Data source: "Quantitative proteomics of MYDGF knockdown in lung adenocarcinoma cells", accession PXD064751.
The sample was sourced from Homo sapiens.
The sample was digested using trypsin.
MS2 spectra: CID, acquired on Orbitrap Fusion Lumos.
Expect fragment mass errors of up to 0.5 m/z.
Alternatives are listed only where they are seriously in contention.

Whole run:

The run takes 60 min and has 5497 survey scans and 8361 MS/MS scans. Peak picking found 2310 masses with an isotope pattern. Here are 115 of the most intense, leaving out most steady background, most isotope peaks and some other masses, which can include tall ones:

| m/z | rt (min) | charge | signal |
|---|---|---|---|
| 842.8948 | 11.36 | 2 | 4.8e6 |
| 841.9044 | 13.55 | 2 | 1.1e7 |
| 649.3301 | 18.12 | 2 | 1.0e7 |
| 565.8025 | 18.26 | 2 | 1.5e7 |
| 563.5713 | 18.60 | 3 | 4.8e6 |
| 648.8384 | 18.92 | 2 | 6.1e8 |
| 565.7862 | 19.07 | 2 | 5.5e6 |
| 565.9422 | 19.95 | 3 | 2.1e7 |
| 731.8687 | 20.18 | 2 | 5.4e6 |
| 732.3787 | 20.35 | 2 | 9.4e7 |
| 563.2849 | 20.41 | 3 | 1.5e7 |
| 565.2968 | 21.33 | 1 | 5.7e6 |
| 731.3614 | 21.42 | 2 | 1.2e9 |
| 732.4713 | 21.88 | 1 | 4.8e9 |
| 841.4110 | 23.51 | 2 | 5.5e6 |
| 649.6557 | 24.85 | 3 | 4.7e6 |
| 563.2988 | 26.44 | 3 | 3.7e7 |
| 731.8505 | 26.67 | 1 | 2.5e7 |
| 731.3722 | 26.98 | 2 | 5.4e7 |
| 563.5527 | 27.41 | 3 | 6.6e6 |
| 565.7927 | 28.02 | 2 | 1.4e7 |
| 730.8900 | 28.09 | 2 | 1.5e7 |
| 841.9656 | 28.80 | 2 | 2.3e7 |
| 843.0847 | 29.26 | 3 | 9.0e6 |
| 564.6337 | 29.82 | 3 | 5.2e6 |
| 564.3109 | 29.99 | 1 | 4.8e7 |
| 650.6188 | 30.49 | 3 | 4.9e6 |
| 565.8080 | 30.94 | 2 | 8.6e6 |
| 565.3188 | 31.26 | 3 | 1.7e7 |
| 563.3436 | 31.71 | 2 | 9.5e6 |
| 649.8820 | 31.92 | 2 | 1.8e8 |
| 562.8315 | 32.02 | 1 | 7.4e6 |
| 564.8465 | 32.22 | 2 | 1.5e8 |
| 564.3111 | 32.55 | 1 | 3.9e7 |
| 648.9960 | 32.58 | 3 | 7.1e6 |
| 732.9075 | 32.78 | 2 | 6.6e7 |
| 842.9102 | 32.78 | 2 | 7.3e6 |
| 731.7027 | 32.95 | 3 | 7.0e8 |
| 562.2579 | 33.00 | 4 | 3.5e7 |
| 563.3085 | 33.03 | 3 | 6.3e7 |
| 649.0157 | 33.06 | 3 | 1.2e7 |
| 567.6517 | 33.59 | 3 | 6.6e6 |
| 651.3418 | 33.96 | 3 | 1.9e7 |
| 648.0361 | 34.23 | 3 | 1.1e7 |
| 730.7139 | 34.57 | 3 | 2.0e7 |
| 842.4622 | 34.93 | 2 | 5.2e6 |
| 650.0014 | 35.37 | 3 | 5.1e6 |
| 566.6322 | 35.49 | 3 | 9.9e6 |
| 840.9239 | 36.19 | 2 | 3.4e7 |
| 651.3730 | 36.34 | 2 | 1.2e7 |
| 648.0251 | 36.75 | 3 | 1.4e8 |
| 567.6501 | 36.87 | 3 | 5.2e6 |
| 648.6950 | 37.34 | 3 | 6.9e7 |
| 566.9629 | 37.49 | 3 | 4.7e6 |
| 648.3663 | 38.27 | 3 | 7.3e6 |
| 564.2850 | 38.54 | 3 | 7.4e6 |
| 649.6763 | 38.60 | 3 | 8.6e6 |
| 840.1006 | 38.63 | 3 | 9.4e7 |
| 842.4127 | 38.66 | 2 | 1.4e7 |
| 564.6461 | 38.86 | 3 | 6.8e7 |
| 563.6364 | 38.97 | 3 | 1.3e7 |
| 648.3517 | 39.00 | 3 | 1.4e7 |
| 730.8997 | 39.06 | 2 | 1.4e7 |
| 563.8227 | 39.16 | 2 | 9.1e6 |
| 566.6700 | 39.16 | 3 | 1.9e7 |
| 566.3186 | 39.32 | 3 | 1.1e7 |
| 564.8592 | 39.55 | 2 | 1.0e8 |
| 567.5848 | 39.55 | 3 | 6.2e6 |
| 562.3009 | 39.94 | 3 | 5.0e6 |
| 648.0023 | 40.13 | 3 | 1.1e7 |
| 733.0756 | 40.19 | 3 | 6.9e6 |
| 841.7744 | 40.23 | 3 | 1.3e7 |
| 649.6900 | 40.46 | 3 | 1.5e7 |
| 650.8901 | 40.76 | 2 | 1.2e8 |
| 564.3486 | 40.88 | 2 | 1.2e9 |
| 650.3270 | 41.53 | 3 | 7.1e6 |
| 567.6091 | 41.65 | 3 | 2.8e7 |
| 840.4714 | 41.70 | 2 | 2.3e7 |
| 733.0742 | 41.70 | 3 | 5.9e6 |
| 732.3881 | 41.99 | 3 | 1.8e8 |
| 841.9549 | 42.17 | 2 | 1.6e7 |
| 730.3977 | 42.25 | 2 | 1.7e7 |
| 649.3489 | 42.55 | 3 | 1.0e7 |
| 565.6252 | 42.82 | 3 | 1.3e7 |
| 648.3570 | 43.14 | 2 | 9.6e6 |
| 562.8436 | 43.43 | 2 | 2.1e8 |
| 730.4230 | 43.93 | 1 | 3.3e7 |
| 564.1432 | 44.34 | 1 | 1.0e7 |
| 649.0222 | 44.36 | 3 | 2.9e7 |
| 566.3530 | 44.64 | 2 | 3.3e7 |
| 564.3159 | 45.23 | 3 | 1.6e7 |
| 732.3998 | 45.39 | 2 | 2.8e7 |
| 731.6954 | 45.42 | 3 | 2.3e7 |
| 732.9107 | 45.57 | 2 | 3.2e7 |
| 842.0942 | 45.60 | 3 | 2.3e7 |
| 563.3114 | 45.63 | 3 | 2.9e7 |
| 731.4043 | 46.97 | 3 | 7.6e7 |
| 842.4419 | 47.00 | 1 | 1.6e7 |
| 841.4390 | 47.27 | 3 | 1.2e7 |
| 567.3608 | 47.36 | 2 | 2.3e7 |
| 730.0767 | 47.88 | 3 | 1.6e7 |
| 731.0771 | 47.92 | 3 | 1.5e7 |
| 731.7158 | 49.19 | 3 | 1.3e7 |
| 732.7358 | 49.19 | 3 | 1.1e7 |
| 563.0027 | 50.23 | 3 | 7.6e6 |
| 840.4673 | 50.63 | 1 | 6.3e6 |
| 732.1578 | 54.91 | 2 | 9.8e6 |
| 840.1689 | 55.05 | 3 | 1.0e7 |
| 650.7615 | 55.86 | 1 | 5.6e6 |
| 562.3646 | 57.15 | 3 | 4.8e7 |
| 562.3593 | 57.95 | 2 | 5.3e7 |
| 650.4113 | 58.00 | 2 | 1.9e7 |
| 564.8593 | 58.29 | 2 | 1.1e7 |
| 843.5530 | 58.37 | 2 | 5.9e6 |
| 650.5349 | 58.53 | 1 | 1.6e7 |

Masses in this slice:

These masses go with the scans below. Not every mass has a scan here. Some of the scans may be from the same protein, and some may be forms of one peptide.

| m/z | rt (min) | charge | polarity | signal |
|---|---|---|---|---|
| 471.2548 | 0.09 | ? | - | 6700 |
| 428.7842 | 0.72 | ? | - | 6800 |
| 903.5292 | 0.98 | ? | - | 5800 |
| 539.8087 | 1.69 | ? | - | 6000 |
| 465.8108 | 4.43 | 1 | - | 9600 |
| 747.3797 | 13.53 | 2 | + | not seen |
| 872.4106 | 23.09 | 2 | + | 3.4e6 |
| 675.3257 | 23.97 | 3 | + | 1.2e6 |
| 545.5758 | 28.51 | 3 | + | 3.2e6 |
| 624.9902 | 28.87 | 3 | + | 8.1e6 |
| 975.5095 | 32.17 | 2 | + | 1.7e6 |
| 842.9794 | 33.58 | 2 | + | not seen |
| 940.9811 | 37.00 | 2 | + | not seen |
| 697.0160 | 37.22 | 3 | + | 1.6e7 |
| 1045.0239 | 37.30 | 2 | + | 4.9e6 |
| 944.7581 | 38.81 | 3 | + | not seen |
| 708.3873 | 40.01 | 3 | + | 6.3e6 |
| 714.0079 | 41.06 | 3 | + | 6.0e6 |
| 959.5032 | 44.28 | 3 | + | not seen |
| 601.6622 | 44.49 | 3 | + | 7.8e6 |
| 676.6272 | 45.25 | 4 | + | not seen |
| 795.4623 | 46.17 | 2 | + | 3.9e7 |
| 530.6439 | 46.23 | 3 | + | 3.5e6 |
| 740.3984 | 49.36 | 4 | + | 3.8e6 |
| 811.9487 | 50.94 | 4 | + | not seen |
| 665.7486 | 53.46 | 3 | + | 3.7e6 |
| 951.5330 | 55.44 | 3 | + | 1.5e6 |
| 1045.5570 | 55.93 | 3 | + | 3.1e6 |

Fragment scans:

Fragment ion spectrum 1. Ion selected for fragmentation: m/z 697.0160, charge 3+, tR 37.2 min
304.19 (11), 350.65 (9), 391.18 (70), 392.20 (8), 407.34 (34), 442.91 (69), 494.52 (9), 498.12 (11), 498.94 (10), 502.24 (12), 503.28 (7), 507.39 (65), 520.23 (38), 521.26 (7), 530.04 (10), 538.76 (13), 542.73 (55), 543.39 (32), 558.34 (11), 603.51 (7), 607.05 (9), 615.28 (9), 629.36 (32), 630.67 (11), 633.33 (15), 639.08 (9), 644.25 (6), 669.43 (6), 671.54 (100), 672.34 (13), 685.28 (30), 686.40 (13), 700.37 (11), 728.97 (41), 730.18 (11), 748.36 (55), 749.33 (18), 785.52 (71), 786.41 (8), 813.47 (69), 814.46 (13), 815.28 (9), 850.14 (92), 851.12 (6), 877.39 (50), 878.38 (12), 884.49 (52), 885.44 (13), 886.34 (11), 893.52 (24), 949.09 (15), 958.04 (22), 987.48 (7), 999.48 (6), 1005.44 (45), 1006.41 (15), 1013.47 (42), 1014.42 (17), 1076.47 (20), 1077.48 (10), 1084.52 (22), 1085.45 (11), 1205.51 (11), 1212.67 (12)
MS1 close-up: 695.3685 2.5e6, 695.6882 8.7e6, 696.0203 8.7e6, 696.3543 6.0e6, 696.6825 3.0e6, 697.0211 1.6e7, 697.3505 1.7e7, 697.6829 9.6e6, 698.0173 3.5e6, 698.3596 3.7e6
Sequence: (tmt)-EAQAALAEAQEDLESER (confident)
Peaks accounted for: 304.19 y2, 391.18 y3, 520.23 y4, 633.33 y5, 748.36 y6, 877.39 y7, 1005.44 y8, 1076.47 y9, 538.76 y9²⁺, 1205.51 y10, 603.51 y10²⁺, 639.08 y11²⁺, 558.34 b3, 629.36 b4, 700.37 b5, 813.47 b6, 884.49 b7, 1013.47 b8, 507.39 b8²⁺, 1084.52 b9, 542.73 b9²⁺, 1212.67 b10, 607.05 b10²⁺, 671.54 b11²⁺, 728.97 b12²⁺, 785.52 b13²⁺, 850.14 b14²⁺, 893.52 b15²⁺, 958.04 b16²⁺, 502.24 y4-H2O, 615.28 y5-H2O, 987.48 y8-H2O, 949.09 b16-H2O²⁺, 392.20 y3+i, 521.26 y4+i, 749.33 y6+i, 814.46 b6+i, 878.38 y7+i, 885.44 b7+i, 1006.41 y8+i, 1014.42 b8+i, 1077.48 y9+i, 1085.45 b9+i

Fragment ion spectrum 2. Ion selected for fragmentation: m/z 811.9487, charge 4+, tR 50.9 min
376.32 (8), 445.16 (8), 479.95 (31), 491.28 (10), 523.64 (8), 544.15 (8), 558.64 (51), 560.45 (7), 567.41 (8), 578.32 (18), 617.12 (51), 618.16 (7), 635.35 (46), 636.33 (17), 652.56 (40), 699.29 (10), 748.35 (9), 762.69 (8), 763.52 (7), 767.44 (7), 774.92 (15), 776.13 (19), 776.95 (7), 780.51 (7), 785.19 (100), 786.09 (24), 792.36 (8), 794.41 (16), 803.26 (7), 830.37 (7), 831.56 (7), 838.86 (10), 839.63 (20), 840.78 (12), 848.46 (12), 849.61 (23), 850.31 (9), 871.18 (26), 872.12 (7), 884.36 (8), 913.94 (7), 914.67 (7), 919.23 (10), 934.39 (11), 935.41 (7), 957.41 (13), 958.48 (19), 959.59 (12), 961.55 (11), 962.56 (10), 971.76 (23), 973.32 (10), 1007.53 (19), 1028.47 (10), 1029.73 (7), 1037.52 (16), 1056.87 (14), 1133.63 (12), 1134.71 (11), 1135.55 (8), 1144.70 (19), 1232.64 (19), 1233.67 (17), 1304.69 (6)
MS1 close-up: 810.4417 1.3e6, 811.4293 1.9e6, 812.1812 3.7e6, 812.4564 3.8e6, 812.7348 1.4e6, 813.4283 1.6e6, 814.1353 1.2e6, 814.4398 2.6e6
Sequence: (tmt)-TFLGSILTAVADEEPESTPVPLLGSDK(tmt) (confident)
Peaks accounted for: 376.32 y1, 491.28 y2, 578.32 y3, 635.35 y4, 748.35 y5, 958.48 y7, 479.95 y7²⁺, 785.19 y13²⁺, 849.61 y14²⁺, 913.94 y15²⁺, 971.76 y16²⁺, 1056.87 y18²⁺, 848.46 b6, 961.55 b7, 1133.63 b9, 1232.64 b10, 652.56 b11²⁺, 774.92 b13²⁺, 838.86 b14²⁺, 636.33 y4+i, 959.59 y7+i, 1233.67 b10+i

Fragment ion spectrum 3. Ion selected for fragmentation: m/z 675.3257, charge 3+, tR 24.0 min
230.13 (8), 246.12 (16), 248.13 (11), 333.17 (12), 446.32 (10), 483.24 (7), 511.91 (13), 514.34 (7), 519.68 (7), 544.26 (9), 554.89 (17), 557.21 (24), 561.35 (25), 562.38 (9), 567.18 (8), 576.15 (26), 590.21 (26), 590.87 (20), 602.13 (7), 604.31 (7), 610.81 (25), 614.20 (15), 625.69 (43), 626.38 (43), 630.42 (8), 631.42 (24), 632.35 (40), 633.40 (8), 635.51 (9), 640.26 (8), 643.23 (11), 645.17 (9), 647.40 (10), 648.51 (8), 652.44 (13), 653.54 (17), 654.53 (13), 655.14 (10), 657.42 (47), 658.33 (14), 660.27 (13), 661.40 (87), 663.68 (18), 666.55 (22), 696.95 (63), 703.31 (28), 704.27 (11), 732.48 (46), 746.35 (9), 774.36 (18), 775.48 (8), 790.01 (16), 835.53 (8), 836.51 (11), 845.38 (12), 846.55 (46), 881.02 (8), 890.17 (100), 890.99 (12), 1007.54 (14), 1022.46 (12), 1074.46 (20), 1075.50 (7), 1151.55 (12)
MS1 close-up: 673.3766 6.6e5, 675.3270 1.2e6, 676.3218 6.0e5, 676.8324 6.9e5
Sequence: (ac)-M(ox)HQPPESTAAAAAAADISAR (confident)
Peaks accounted for: 246.12 y2, 333.17 y3, 446.32 y4, 561.35 y5, 632.35 y6, 703.31 y7, 774.36 y8, 845.38 y9, 519.68 b9²⁺, 554.89 b10²⁺, 590.21 b11²⁺, 625.69 b12²⁺, 661.40 b13²⁺, 696.95 b14²⁺, 732.48 b15²⁺, 790.01 b16²⁺, 846.55 b17²⁺, 890.17 b18²⁺, 544.26 y5-NH3, 652.44 b13-H2O²⁺, 881.02 b18-H2O²⁺, 562.38 y5+i, 633.40 y6+i, 704.27 y7+i, 775.48 y8+i

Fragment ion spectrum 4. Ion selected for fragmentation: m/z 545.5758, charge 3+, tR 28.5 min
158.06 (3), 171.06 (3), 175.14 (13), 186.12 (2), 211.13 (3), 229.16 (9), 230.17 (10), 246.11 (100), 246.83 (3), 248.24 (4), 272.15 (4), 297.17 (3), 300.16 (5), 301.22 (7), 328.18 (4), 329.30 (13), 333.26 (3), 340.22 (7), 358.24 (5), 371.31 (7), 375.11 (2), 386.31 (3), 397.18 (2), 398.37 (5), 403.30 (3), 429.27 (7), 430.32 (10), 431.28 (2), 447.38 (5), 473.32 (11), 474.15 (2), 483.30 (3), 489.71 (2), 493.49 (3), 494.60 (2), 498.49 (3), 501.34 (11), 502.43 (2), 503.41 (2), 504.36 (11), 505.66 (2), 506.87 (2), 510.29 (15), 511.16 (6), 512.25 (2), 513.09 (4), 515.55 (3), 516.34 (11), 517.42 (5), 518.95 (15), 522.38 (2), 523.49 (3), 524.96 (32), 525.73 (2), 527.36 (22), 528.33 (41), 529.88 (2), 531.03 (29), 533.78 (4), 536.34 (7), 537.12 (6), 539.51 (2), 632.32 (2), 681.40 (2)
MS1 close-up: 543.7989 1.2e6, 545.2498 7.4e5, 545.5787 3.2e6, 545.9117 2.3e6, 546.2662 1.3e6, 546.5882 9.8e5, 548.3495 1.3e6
Sequence: no reliable match

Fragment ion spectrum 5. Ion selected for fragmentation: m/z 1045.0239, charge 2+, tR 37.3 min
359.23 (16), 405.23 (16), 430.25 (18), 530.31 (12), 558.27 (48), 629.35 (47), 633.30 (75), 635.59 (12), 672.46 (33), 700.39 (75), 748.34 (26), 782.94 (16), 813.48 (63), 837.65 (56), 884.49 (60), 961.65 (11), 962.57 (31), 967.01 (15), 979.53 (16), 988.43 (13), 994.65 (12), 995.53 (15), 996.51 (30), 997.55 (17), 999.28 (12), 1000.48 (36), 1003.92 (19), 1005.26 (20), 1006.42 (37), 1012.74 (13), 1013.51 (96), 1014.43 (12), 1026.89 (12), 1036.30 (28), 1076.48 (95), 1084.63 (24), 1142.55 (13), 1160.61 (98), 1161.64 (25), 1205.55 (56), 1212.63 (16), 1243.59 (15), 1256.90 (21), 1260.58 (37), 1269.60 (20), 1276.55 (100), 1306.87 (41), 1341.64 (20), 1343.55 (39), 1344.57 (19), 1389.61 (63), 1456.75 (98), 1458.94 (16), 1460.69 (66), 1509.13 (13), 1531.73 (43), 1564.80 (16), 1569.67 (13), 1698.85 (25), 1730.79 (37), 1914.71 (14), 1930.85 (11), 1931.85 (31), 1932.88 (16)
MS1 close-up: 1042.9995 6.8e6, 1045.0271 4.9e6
Same neutral mass as scan 1, in a different charge state and at about the same time. The peaks in common include scan 1's b7, b8, b9, b10, y5, y6, y9 and y10.
Sequence: (tmt)-EAQAALAEAQEDLESER (confident)
Peaks accounted for: 633.30 y5, 748.34 y6, 1076.48 y9, 1205.55 y10, 1276.55 y11, 1389.61 y12, 1460.69 y13, 1531.73 y14, 1730.79 y16, 359.23 b1, 430.25 b2, 558.27 b3, 629.35 b4, 700.39 b5, 813.48 b6, 884.49 b7, 1013.51 b8, 1084.63 b9, 1212.63 b10, 1341.64 b11, 1456.75 b12, 1569.67 b13, 1698.85 b14, 988.43 y8-NH3, 995.53 b8-H2O, 996.51 b8-NH3, 530.31 a3, 1036.30 prec-H2O²⁺, 997.55 b8-NH3+i, 1014.43 b8+i

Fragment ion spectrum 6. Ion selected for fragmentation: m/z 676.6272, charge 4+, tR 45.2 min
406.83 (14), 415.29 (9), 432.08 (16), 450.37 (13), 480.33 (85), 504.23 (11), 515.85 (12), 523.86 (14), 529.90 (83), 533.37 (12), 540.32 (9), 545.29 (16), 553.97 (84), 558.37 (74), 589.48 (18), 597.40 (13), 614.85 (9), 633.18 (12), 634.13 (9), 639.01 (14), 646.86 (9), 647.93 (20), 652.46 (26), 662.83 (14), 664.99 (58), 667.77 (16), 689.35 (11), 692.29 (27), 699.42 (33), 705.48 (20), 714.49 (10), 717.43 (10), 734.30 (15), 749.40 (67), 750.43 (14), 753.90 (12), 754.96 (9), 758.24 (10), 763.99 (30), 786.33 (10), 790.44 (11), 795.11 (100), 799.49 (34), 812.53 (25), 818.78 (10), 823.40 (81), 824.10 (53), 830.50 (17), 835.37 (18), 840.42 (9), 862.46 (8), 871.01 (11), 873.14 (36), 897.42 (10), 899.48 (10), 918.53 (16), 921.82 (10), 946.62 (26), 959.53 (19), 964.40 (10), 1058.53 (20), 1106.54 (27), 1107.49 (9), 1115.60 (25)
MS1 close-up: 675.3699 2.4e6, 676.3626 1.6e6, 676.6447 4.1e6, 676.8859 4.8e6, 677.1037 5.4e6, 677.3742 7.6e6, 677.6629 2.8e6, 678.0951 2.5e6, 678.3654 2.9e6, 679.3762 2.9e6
Sequence: (tmt)-ATTPVIM(ox)VGPGTGVAPFIGFIQER (confident)
Peaks accounted for: 545.29 y4, 692.29 y5, 749.40 y6, 862.46 y7, 1106.54 y9, 553.97 y9²⁺, 589.48 y10²⁺, 639.01 y11²⁺, 795.11 y15²⁺, 823.40 y16²⁺, 873.14 y17²⁺, 946.62 y18²⁺, 699.42 b5, 812.53 b6, 959.53 b7, 1058.53 b8, 529.90 b8²⁺, 1115.60 b9, 714.49 b13²⁺, 763.99 b14²⁺, 799.49 b15²⁺, 750.43 y6+i, 1107.49 y9+i

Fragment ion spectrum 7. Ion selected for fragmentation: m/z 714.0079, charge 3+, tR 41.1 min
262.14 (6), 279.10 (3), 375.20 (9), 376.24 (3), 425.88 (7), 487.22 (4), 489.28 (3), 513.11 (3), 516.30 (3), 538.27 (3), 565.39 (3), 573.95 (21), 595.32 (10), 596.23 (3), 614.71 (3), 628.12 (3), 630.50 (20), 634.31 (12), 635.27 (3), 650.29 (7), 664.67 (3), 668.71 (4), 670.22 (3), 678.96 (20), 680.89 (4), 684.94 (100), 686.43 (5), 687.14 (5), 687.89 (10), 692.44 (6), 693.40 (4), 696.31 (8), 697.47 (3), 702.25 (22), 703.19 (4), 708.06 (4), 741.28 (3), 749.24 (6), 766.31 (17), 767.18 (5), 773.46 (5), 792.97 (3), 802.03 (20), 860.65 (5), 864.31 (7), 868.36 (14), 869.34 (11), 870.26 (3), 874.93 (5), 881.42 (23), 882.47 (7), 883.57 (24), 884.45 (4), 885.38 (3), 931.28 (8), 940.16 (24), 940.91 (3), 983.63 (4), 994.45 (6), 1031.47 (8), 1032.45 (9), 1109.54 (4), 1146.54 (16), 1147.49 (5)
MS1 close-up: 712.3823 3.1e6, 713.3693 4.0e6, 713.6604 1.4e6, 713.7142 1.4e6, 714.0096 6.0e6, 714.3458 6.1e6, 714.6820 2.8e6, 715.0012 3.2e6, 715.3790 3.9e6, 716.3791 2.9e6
Sequence: (tmt)-WAFSM(ox)YDLDGNGYISR (confident)
Peaks accounted for: 262.14 y2, 375.20 y3, 538.27 y4, 595.32 y5, 766.31 y7, 881.42 y8, 994.45 y9, 1109.54 y10, 487.22 b2, 634.31 b3, 868.36 b5, 1031.47 b6, 1146.54 b7, 573.95 b7²⁺, 630.50 b8²⁺, 687.89 b9²⁺, 773.46 b11²⁺, 802.03 b12²⁺, 883.57 b13²⁺, 940.16 b14²⁺, 678.96 b9-H2O²⁺, 376.24 y3+i, 596.23 y5+i, 635.27 b3+i, 767.18 y7+i, 882.47 y8+i, 1147.49 b7+i

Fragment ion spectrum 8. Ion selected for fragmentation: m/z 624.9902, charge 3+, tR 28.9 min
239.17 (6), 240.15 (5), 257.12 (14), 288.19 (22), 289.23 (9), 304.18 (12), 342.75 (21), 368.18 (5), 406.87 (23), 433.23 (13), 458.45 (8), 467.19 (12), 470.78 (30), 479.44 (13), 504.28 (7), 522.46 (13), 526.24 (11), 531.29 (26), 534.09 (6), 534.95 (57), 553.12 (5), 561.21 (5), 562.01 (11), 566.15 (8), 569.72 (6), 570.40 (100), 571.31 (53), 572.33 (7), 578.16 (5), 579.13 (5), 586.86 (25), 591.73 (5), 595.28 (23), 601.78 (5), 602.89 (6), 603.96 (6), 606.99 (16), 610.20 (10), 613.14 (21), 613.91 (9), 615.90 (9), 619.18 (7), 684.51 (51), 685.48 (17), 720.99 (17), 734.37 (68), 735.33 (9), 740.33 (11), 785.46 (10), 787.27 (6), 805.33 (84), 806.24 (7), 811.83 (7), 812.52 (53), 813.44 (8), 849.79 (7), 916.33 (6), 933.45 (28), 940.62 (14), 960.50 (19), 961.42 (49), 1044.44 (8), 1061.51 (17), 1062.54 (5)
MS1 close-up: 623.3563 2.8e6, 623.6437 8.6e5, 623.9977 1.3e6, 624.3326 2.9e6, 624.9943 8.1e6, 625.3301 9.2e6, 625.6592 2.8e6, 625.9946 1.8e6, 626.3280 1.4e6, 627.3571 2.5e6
Sequence: (tmt)-IQ(deam)VLQQQADDAEER (probable)
Peaks accounted for: 304.18 y2, 433.23 y3, 504.28 y4, 734.37 y6, 805.33 y7, 933.45 y8, 467.19 y8²⁺, 1061.51 y9, 531.29 y9²⁺, 595.28 y10²⁺, 684.51 b4, 812.52 b5, 940.62 b6, 534.95 b7²⁺, 570.40 b8²⁺, 720.99 b11²⁺, 785.46 b12²⁺, 1044.44 y9-NH3, 522.46 y9-H2O²⁺, 735.33 y6+i, 806.24 y7+i, 813.44 b5+i, 1062.54 y9+i

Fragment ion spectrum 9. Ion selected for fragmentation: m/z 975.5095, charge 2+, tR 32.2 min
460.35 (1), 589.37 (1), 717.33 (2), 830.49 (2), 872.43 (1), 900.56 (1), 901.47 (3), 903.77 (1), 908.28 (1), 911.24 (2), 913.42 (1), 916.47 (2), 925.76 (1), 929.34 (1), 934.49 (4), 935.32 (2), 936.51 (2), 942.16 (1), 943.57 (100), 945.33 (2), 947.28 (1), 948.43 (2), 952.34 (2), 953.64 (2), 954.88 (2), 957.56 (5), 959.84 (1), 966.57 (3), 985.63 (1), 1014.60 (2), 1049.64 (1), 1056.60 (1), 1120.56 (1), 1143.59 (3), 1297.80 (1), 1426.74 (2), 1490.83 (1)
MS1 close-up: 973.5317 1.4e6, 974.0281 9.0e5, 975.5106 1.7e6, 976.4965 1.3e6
Sequence: (tmt)-TQEQ(deam)LALEM(ox)AELTAR (possible) or (tmt)-TQ(deam)EQLALEM(ox)AELTAR (unlikely)
The peaks do not settle the modification site.
Peaks accounted for, assuming the first: 460.35 y4, 589.37 y5, 901.47 b6, 1014.60 b7, 1143.59 b8, 966.57 prec-H2O²⁺

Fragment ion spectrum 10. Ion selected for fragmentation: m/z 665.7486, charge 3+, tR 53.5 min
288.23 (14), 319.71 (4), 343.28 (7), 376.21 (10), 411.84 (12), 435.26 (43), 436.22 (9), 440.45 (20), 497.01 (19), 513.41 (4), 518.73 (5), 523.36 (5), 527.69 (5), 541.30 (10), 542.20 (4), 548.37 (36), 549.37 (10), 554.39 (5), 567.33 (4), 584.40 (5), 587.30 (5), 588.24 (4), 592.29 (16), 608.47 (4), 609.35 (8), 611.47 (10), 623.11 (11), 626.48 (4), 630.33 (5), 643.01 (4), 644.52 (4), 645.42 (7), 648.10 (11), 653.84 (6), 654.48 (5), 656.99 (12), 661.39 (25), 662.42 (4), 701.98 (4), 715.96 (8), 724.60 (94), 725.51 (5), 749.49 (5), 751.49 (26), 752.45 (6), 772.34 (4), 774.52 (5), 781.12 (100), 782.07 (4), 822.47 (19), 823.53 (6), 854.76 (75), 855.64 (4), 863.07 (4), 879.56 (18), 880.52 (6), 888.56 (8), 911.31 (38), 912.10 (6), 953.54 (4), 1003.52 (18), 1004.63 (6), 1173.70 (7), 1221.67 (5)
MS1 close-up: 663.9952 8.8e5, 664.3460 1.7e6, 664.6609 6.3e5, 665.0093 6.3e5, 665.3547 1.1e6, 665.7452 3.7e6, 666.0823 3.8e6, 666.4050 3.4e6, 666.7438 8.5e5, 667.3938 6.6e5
Sequence: (tmt)-LPTPIAGLDNIILFLR (confident)
Peaks accounted for: 288.23 y2, 435.26 y3, 548.37 y4, 661.39 y5, 774.52 y6, 888.56 y7, 1003.52 y8, 1173.70 y10, 587.30 y10²⁺, 623.11 y11²⁺, 343.28 b1, 541.30 b3, 751.49 b5, 376.21 b5²⁺, 822.47 b6, 411.84 b6²⁺, 879.56 b7, 497.01 b8²⁺, 554.39 b9²⁺, 1221.67 b10, 611.47 b10²⁺, 724.60 b12²⁺, 781.12 b13²⁺, 854.76 b14²⁺, 911.31 b15²⁺, 523.36 b3-H2O, 513.41 a3, 440.45 b2 or b7²⁺, 436.22 y3+i, 542.20 b3+i, 549.37 y4+i, 662.42 y5+i, 752.45 b5+i, 823.53 b6+i, 880.52 b7+i, 1004.63 y8+i

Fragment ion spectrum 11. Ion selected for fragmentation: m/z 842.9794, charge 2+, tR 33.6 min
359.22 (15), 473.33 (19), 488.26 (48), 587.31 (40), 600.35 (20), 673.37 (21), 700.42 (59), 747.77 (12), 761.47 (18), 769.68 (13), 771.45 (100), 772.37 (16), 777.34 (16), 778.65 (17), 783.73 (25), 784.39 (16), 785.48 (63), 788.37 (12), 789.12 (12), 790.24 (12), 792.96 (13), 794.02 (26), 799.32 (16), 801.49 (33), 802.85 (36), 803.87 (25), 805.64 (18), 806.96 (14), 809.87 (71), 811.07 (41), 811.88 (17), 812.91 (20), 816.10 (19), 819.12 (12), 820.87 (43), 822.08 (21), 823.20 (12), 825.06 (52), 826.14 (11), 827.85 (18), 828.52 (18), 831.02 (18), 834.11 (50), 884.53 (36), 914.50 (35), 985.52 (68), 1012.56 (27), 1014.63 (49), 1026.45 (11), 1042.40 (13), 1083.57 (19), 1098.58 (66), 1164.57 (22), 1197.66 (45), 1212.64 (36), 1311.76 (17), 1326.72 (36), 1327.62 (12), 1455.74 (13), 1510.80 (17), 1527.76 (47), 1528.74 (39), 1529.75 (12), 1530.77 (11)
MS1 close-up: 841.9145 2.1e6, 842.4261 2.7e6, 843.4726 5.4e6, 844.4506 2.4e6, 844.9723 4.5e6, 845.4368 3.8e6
Sequence: (tmt)-EEVLALQAEVAQR (confident)
Peaks accounted for: 473.33 y4, 673.37 y6, 801.49 y7, 914.50 y8, 985.52 y9, 1098.58 y10, 1197.66 y11, 1326.72 y12, 359.22 b1, 488.26 b2, 587.31 b3, 700.42 b4, 771.45 b5, 884.53 b6, 1012.56 b7, 1083.57 b8, 1212.64 b9, 1311.76 b10, 1510.80 b12, 784.39 y7-NH3, 834.11 prec-H2O²⁺, 772.37 b5+i, 1327.62 y12+i

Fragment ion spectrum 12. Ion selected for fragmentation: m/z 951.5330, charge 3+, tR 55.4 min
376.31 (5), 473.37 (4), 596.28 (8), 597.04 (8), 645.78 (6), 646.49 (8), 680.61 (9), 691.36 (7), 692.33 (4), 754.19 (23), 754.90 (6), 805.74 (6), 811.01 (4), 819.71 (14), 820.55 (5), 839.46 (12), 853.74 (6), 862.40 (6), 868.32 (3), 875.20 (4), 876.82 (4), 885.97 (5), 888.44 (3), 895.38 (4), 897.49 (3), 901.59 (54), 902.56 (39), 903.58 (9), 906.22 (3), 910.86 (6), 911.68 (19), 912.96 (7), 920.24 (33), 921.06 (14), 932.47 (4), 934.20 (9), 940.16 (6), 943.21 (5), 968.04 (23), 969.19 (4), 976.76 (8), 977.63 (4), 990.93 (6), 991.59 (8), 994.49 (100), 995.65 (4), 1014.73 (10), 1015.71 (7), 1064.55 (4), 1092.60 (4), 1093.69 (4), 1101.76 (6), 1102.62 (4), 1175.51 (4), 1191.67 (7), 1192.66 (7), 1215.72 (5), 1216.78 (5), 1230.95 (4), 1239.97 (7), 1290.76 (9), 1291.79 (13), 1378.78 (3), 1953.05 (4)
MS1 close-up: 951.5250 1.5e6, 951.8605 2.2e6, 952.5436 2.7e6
Sequence: (tmt)-FPFLDENVVSFLNSLPIWEK(tmt) (probable)
Peaks accounted for: 376.31 y1, 691.36 y3, 901.59 y5, 1014.73 y6, 1101.76 y7, 1215.72 y8, 1092.60 b7, 1191.67 b8, 596.28 b8²⁺, 1290.76 b9, 819.71 b12²⁺, 876.82 b13²⁺, 920.24 b14²⁺, 976.76 b15²⁺, 680.61 b10-H2O²⁺, 754.19 b11-H2O²⁺, 902.56 y5+i, 1015.71 y6+i, 1093.69 b7+i, 1102.62 y7+i, 1192.66 b8+i, 1216.78 y8+i

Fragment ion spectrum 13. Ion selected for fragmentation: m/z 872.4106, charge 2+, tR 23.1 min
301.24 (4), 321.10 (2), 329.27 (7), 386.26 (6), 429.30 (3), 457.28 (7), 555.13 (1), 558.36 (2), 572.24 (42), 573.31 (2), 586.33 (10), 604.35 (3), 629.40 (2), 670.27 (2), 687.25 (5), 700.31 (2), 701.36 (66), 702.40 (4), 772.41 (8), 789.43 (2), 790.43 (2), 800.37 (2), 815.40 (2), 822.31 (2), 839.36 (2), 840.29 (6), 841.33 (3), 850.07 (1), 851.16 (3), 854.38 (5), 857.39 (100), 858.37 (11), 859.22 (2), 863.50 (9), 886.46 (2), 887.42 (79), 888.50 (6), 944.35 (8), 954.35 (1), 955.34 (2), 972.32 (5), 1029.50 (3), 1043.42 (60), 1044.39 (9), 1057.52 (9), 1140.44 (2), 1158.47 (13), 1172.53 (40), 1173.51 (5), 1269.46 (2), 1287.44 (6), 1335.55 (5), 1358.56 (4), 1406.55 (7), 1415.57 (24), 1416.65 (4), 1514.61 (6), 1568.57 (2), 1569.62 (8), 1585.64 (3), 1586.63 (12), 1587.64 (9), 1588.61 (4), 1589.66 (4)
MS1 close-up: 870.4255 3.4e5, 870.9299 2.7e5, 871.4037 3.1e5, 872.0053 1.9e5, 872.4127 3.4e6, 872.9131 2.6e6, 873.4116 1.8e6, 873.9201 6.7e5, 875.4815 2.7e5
Sequence: (tmt)-VGAEDADGIDM(diox)AYR (probable)
Peaks accounted for: 572.24 y4, 687.25 y5, 800.37 y6, 857.39 y7, 972.32 y8, 1043.42 y9, 1158.47 y10, 1287.44 y11, 1358.56 y12, 1415.57 y13, 329.27 b1, 386.26 b2, 457.28 b3, 586.33 b4, 701.36 b5, 772.41 b6, 887.42 b7, 944.35 b8, 1057.52 b9, 1172.53 b10, 1335.55 b11, 1406.55 b12, 1569.62 b13, 321.10 y2-NH3, 670.27 y5-NH3, 839.36 y7-H2O, 840.29 y7-NH3, 954.35 y8-H2O, 1140.44 y10-H2O, 1269.46 y11-H2O, 301.24 a1, 429.30 a3, 1029.50 a9, 863.50 prec-H2O²⁺, 573.31 y4+i, 702.40 b5+i, 841.33 y7-NH3+i, 858.37 y7+i, 888.50 b7+i, 1044.39 y9+i, 1173.51 b10+i, 1416.65 y13+i

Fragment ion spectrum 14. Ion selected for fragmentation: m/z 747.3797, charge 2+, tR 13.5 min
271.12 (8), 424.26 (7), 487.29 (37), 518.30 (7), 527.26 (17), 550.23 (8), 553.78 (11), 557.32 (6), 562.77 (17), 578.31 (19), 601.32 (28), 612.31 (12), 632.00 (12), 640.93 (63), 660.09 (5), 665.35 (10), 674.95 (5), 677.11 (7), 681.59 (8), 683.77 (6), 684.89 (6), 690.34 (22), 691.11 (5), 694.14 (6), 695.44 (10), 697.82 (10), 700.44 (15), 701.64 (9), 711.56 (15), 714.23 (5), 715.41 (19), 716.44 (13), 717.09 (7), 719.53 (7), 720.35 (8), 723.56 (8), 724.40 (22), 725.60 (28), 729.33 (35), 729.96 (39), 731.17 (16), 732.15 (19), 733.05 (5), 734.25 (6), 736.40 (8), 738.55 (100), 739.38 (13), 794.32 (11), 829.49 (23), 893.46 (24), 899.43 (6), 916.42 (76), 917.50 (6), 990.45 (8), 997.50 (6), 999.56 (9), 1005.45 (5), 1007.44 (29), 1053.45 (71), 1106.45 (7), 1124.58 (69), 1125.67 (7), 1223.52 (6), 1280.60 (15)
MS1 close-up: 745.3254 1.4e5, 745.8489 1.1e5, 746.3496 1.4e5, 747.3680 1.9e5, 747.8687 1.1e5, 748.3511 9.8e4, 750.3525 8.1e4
Sequence: NVGVAHSEVNPNTR (confident)
Peaks accounted for: 487.29 y4, 601.32 y5, 700.44 y6, 829.49 y7, 916.42 y8, 1053.45 y9, 527.26 y9²⁺, 1124.58 y10, 562.77 y10²⁺, 1223.52 y11, 612.31 y11²⁺, 1280.60 y12, 640.93 y12²⁺, 690.34 y13²⁺, 271.12 b3, 578.31 b6, 665.35 b7, 794.32 b8, 893.46 b9, 1007.44 b10, 899.43 y8-NH3, 518.30 y9-H2O²⁺, 1106.45 y10-H2O, 553.78 y10-H2O²⁺, 632.00 y12-H2O²⁺, 681.59 y13-H2O²⁺, 424.26 b5-NH3, 990.45 b10-NH3, 550.23 a6, 738.55 prec-H2O²⁺, 917.50 y8+i, 1125.67 y10+i

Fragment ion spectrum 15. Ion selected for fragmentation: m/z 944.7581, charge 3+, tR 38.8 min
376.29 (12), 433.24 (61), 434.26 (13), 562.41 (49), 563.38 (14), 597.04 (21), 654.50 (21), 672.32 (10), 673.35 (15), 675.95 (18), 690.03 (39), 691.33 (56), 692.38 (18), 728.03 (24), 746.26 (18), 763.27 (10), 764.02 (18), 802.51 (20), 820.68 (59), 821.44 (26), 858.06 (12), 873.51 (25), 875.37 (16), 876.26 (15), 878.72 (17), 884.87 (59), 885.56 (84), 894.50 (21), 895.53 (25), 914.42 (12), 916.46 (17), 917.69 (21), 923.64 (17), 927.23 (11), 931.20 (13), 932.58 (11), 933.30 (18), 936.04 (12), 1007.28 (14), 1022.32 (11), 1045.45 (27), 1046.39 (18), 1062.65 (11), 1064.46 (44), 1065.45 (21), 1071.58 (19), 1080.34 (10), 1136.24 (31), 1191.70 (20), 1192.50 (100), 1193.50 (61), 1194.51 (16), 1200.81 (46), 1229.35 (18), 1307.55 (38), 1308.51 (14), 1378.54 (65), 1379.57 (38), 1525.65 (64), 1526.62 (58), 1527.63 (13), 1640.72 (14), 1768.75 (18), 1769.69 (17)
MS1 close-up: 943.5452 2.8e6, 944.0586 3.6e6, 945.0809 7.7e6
Sequence: (tmt)-ALEEDEEM(ox)WFNEDEEEEGK(tmt) (confident)
Peaks accounted for: 376.29 y1, 433.24 y2, 562.41 y3, 691.33 y4, 1064.46 y7, 1193.50 y8, 1307.55 y9, 654.50 y9²⁺, 728.03 y10²⁺, 1640.72 y11, 894.50 y12²⁺, 672.32 b4, 916.46 b6, 1045.45 b7, 1192.50 b8, 1378.54 b9, 690.03 b9²⁺, 1525.65 b10, 763.27 b10²⁺, 1768.75 b12, 884.87 b12²⁺, 1007.28 b14²⁺, 1071.58 b15²⁺, 1136.24 b16²⁺, 1200.81 b17²⁺, 1229.35 b18²⁺, 673.35 y4-H2O, 1062.65 b15-H2O²⁺, 820.68 b11²⁺ or y11²⁺, 434.26 y2+i, 563.38 y3+i, 692.38 y4+i, 1046.39 b7+i, 1065.45 y7+i, 1194.51 y8+i, 1308.51 y9+i, 1379.57 b9+i, 1526.62 b10+i, 1769.69 b12+i

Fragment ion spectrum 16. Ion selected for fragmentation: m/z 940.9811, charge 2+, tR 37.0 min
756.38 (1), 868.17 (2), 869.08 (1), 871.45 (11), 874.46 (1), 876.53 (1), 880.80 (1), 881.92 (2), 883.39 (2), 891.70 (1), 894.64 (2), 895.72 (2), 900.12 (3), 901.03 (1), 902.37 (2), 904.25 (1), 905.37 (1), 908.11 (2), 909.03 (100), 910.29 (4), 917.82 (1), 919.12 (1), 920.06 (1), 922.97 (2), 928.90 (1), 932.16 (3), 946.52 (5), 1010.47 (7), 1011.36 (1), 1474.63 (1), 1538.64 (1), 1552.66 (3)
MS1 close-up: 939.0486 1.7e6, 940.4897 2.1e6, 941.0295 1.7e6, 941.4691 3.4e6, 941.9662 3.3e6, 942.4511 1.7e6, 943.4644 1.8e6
Sequence: (tmt)-LSYYDGM(ox)IQLNYR (probable)
Peaks accounted for: 1010.47 y8, 871.45 b5, 910.29 b6-H2O, 932.16 prec-H2O²⁺, 1011.36 y8+i

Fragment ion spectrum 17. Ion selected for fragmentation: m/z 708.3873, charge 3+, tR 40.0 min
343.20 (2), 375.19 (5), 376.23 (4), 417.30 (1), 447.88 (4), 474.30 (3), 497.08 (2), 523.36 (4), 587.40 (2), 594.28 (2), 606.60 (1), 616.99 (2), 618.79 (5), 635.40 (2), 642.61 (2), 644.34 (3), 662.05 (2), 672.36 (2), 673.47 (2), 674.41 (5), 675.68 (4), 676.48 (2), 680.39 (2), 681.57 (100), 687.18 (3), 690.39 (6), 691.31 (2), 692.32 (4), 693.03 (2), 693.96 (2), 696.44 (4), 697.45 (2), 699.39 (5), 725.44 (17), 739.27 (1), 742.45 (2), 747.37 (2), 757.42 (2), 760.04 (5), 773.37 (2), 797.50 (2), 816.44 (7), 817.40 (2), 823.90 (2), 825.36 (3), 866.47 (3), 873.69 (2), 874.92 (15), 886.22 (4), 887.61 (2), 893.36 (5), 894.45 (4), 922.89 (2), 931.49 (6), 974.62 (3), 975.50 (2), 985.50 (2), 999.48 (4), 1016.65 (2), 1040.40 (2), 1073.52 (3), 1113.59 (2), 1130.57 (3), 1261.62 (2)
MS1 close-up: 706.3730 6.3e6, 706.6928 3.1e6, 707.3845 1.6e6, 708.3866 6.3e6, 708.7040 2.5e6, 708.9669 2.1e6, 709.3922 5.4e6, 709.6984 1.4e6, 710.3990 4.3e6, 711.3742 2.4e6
Sequence: (tmt)-AFVEAM(ox)VNENVSLVISR (probable)
Peaks accounted for: 375.19 y3, 474.30 y4, 674.41 y6, 887.61 y8, 1016.65 y9, 1130.57 y10, 618.79 b9²⁺, 725.44 b11²⁺, 825.36 b13²⁺, 874.92 b14²⁺, 931.49 b15²⁺, 816.44 b13-H2O²⁺

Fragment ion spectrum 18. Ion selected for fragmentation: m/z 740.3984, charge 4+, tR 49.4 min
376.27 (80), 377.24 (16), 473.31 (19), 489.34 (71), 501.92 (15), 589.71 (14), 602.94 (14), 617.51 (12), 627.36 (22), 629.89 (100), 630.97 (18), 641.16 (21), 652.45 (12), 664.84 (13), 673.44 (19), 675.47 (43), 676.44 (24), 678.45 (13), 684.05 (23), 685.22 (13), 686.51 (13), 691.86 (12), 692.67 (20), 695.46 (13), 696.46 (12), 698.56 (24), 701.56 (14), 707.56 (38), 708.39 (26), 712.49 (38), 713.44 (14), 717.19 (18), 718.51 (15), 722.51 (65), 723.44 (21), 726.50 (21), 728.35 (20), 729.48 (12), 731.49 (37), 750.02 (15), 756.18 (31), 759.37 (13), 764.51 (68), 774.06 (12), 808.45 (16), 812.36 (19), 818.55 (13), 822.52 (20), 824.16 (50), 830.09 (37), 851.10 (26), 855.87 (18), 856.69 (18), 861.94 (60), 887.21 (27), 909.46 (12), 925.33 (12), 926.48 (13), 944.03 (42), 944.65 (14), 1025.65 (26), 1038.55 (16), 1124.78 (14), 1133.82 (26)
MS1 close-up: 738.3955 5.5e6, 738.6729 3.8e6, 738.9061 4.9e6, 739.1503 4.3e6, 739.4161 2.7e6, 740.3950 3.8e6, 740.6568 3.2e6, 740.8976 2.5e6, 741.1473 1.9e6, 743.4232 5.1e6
Sequence: (tmt)-ATGATQQDANASSLLDIYSFWLK(tmt) (probable)
Peaks accounted for: 376.27 y1, 489.34 y2, 675.47 y3, 822.52 y4, 909.46 y5, 707.56 y9²⁺, 851.10 y12²⁺, 759.37 b6, 629.89 b11²⁺, 673.44 b12²⁺, 717.19 b13²⁺, 830.09 b15²⁺, 1025.65 b18²⁺, 377.24 y1+i, 676.44 y3+i

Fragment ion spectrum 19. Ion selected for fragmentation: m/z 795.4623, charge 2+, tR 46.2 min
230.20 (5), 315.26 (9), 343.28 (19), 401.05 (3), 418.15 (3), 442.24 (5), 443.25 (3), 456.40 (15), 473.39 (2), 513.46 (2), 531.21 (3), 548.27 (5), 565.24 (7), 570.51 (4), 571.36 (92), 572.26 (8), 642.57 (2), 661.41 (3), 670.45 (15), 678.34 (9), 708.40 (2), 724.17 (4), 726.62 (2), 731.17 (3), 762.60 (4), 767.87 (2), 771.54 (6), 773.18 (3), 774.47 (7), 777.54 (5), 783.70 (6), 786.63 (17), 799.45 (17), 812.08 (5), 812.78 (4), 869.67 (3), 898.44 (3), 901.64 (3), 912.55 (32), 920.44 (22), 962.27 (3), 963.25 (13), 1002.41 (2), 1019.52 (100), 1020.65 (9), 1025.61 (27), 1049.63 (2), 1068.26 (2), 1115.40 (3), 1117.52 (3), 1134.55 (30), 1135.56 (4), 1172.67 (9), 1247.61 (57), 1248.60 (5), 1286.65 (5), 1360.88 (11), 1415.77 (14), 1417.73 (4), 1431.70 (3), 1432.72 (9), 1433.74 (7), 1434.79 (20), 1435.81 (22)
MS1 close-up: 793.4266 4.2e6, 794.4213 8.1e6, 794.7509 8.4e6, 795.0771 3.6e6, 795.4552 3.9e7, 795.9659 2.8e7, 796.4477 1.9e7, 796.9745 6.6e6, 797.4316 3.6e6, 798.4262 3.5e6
Sequence: (tmt)-ILDVEIIFNER (confident)
Peaks accounted for: 418.15 y3, 565.24 y4, 678.34 y5, 920.44 y7, 1019.52 y8, 1134.55 y9, 1247.61 y10, 343.28 b1, 456.40 b2, 571.36 b3, 670.45 b4, 799.45 b5, 912.55 b6, 1025.61 b7, 1172.67 b8, 1286.65 b9, 1415.77 b10, 548.27 y4-NH3, 774.47 y6-NH3, 1002.41 y8-NH3, 1117.52 y9-NH3, 315.26 a1, 771.54 a5, 786.63 prec-H2O²⁺, 572.26 b3+i, 1020.65 y8+i, 1135.56 y9+i, 1248.60 y10+i

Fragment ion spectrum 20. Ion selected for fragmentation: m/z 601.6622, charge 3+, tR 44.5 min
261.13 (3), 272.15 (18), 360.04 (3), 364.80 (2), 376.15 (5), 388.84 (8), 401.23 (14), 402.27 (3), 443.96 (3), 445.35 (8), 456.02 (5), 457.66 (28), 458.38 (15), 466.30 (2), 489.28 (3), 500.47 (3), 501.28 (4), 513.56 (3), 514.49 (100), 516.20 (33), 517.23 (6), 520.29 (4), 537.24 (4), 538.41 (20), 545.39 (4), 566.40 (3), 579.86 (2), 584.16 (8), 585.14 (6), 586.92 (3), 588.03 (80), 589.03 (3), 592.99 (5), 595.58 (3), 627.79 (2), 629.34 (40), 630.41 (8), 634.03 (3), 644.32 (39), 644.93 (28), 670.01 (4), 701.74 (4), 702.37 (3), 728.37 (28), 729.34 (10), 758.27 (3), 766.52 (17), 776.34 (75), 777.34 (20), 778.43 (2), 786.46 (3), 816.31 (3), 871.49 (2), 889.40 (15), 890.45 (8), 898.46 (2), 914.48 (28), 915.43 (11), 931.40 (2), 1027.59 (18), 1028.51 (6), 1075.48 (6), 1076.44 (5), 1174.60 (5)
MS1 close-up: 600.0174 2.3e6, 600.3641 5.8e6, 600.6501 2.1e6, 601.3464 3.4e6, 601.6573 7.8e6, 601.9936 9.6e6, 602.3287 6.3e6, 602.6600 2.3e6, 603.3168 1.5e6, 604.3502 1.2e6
Sequence: (tmt)-VGDQVWLFIDEPR (confident)
Peaks accounted for: 272.15 y2, 401.23 y3, 516.20 y4, 776.34 y6, 388.84 y6²⁺, 889.40 y7, 445.35 y7²⁺, 1075.48 y8, 538.41 y8²⁺, 501.28 b3, 728.37 b5, 914.48 b6, 457.66 b6²⁺, 1027.59 b7, 514.49 b7²⁺, 644.32 b9²⁺, 766.52 b11²⁺, 871.49 y7-H2O, 588.03 y9²⁺ or b8²⁺, 629.34 y5 or b4, 402.27 y3+i, 517.23 y4+i, 729.34 b5+i, 777.34 y6+i, 890.45 y7+i, 915.43 b6+i, 1028.51 b7+i

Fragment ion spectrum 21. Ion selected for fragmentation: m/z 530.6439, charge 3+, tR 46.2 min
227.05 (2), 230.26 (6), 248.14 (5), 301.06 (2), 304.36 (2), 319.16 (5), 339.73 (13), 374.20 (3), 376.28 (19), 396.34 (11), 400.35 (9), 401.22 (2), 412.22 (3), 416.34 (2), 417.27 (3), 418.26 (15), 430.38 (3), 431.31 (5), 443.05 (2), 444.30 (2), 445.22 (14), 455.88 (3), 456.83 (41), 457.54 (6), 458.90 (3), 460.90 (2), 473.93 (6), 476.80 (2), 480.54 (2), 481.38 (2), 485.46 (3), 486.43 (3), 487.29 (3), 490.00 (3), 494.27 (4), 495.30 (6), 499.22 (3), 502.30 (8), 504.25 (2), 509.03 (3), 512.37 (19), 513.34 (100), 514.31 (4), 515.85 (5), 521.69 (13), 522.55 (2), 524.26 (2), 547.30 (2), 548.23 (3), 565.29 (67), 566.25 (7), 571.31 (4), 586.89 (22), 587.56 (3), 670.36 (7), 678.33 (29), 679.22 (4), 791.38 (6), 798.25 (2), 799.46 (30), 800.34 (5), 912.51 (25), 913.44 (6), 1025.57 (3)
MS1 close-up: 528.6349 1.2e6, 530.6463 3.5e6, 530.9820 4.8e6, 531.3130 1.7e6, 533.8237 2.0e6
Same neutral mass as scan 19, in a different charge state and at about the same time. Recurring here: that scan's b3, b4, b5, b6, b7, y3, y4 and y5.
Sequence: (tmt)-ILDVEIIFNER (confident)
Peaks accounted for: 418.26 y3, 565.29 y4, 678.33 y5, 339.73 y5²⁺, 791.38 y6, 396.34 y6²⁺, 460.90 y7²⁺, 571.31 b3, 670.36 b4, 799.46 b5, 400.35 b5²⁺, 912.51 b6, 456.83 b6²⁺, 1025.57 b7, 513.34 b7²⁺, 586.89 b8²⁺, 547.30 y4-H2O, 548.23 y4-NH3, 566.25 y4+i, 679.22 y5+i, 800.34 b5+i, 913.44 b6+i

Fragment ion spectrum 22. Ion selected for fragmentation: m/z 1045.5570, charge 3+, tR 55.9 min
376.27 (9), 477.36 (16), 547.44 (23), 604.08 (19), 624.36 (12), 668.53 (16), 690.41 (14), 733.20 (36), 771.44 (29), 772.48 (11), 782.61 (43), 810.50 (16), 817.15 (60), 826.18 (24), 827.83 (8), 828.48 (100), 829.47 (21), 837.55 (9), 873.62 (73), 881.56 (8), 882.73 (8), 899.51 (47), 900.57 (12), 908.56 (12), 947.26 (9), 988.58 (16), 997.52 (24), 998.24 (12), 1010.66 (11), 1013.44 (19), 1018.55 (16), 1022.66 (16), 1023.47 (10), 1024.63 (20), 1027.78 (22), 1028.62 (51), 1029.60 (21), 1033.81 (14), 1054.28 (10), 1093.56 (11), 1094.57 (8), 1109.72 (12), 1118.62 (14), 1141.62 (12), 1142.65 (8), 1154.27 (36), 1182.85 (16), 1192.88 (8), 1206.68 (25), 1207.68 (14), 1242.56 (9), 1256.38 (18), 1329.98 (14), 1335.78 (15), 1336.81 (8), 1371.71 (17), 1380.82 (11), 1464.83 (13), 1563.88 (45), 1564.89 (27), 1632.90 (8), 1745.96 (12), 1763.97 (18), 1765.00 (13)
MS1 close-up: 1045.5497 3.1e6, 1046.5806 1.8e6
Sequence: (tmt)-ELAFFANALEEVSIETIEAGFM(ox)TK(tmt) (confident)
Peaks accounted for: 376.27 y1, 477.36 y2, 624.36 y3, 771.44 y4, 828.48 y5, 899.51 y6, 1028.62 y7, 1141.62 y8, 1242.56 y9, 1371.71 y10, 690.41 b4, 837.55 b5, 908.56 b6, 1022.66 b7, 1093.56 b8, 547.44 b8²⁺, 1206.68 b9, 1335.78 b10, 668.53 b10²⁺, 1464.83 b11, 1563.88 b12, 782.61 b12²⁺, 826.18 b13²⁺, 1763.97 b14, 882.73 b14²⁺, 947.26 b15²⁺, 997.52 b16²⁺, 1054.28 b17²⁺, 1118.62 b18²⁺, 1154.27 b19²⁺, 1182.85 b20²⁺, 1256.38 b21²⁺, 1329.98 b22²⁺, 810.50 y5-H2O, 881.56 y6-H2O, 827.83 y13-NH3²⁺, 1632.90 b13-H2O, 817.15 b13-H2O²⁺, 1745.96 b14-H2O, 873.62 b14-H2O²⁺, 988.58 b16-H2O²⁺, 1109.72 b18-H2O²⁺, 772.48 y4+i, 829.47 y5+i, 1023.47 b7+i, 1029.60 y7+i, 1094.57 b8+i, 1142.65 y8+i, 1207.68 b9+i, 1336.81 b10+i, 1564.89 b12+i, 1765.00 b14+i

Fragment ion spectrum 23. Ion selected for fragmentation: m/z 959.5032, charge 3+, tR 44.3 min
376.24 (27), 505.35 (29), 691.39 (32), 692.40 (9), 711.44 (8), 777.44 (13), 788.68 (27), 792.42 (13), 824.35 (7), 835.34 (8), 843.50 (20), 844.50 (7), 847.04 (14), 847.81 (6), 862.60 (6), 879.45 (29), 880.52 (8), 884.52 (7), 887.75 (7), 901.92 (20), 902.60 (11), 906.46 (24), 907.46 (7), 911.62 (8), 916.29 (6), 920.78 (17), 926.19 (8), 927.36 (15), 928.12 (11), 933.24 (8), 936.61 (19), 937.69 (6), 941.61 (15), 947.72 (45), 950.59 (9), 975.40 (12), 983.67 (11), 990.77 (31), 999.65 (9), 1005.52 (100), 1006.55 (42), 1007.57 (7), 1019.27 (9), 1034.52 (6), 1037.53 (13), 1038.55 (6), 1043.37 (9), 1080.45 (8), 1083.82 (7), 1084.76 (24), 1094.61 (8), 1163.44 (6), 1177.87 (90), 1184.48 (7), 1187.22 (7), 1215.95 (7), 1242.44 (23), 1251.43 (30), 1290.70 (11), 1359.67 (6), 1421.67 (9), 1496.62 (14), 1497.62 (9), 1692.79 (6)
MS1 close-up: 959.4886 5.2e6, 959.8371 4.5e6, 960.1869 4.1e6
Sequence: (tmt)-YSALIEVPDGFTAVM(ox)SASTWEK(tmt) (confident)
Peaks accounted for: 376.24 y1, 505.35 y2, 691.39 y3, 792.42 y4, 879.45 y5, 950.59 y6, 1037.53 y7, 1184.48 y8, 936.61 y15²⁺, 1163.44 y19²⁺, 777.44 b5, 906.46 b6, 1005.52 b7, 1421.67 b11, 711.44 b11²⁺, 1692.79 b14, 847.04 b14²⁺, 920.78 b15²⁺, 999.65 b17²⁺, 1043.37 b18²⁺, 1251.43 b21²⁺, 788.68 b13-H2O²⁺, 911.62 b15-H2O²⁺, 990.77 b17-H2O²⁺, 1084.76 b19-H2O²⁺, 1177.87 b20-H2O²⁺, 692.40 y3+i, 880.52 y5+i, 907.46 b6+i, 1006.55 b7+i, 1038.55 y7+i

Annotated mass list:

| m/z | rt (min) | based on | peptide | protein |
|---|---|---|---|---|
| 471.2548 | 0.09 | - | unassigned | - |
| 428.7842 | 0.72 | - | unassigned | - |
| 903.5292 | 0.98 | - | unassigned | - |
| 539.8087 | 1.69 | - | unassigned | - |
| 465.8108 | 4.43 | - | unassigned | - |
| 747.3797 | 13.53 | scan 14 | NVGVAHSEVNPNTR | ORMDL1 (or a close relative) |
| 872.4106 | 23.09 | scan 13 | (tmt)-VGAEDADGIDM(diox)AYR | AARS1 |
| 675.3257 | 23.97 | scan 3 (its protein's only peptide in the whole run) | (ac)-M(ox)HQPPESTAAAAAAADISAR | TSC22D1 (rests on one peptide) |
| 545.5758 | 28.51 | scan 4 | unassigned | - |
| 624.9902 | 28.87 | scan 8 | (tmt)-IQ(deam)VLQQQADDAEER | TPM3 (or a close relative) |
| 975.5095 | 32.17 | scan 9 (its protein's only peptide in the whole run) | (tmt)-TQEQ(deam)LALEM(ox)AELTAR (site uncertain) | MSN (rests on one peptide) |
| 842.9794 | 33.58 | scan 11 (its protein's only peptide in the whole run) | (tmt)-EEVLALQAEVAQR | MOCS3 (rests on one peptide) |
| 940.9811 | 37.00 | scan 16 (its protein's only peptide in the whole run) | (tmt)-LSYYDGM(ox)IQLNYR | IGF2R (rests on one peptide) |
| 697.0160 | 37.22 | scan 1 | (tmt)-EAQAALAEAQEDLESER | MYH14 |
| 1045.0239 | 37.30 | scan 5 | (tmt)-EAQAALAEAQEDLESER | MYH14 |
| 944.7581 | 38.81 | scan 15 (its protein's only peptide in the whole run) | (tmt)-ALEEDEEM(ox)WFNEDEEEEGK(tmt) | PPP4R3B (rests on one peptide) |
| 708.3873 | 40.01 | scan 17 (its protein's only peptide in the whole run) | (tmt)-AFVEAM(ox)VNENVSLVISR | COPS4 (rests on one peptide) |
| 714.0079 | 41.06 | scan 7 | (tmt)-WAFSM(ox)YDLDGNGYISR | HPCAL1 (or a close relative) |
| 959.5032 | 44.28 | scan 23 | (tmt)-YSALIEVPDGFTAVM(ox)SASTWEK(tmt) | RNPEP |
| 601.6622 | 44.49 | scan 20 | (tmt)-VGDQVWLFIDEPR | AARS1 |
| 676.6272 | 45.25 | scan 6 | (tmt)-ATTPVIM(ox)VGPGTGVAPFIGFIQER | POR |
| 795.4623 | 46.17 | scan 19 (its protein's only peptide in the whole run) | (tmt)-ILDVEIIFNER | RBFOX1 (or a close relative) (rests on one peptide) |
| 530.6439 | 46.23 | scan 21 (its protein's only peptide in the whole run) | (tmt)-ILDVEIIFNER | RBFOX1 (or a close relative) (rests on one peptide) |
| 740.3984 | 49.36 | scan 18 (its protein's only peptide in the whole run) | (tmt)-ATGATQQDANASSLLDIYSFWLK(tmt) | NOLC1 (rests on one peptide) |
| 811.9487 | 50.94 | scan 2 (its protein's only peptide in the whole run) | (tmt)-TFLGSILTAVADEEPESTPVPLLGSDK(tmt) | SPAG5 (rests on one peptide) |
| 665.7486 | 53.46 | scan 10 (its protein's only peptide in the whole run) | (tmt)-LPTPIAGLDNIILFLR | LIMCH1 (rests on one peptide) |
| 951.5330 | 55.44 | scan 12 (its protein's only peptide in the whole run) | (tmt)-FPFLDENVVSFLNSLPIWEK(tmt) | ASNSD1 (rests on one peptide) |
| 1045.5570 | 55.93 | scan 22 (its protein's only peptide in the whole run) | (tmt)-ELAFFANALEEVSIETIEAGFM(ox)TK(tmt) | IDH1 (rests on one peptide) |

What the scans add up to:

- Scans 13 and 20: 2 peptides of Alanine--tRNA ligase, cytoplasmic (AARS1, P49588). These scans cover residues 283-296 and 585-597 of its 968 residues.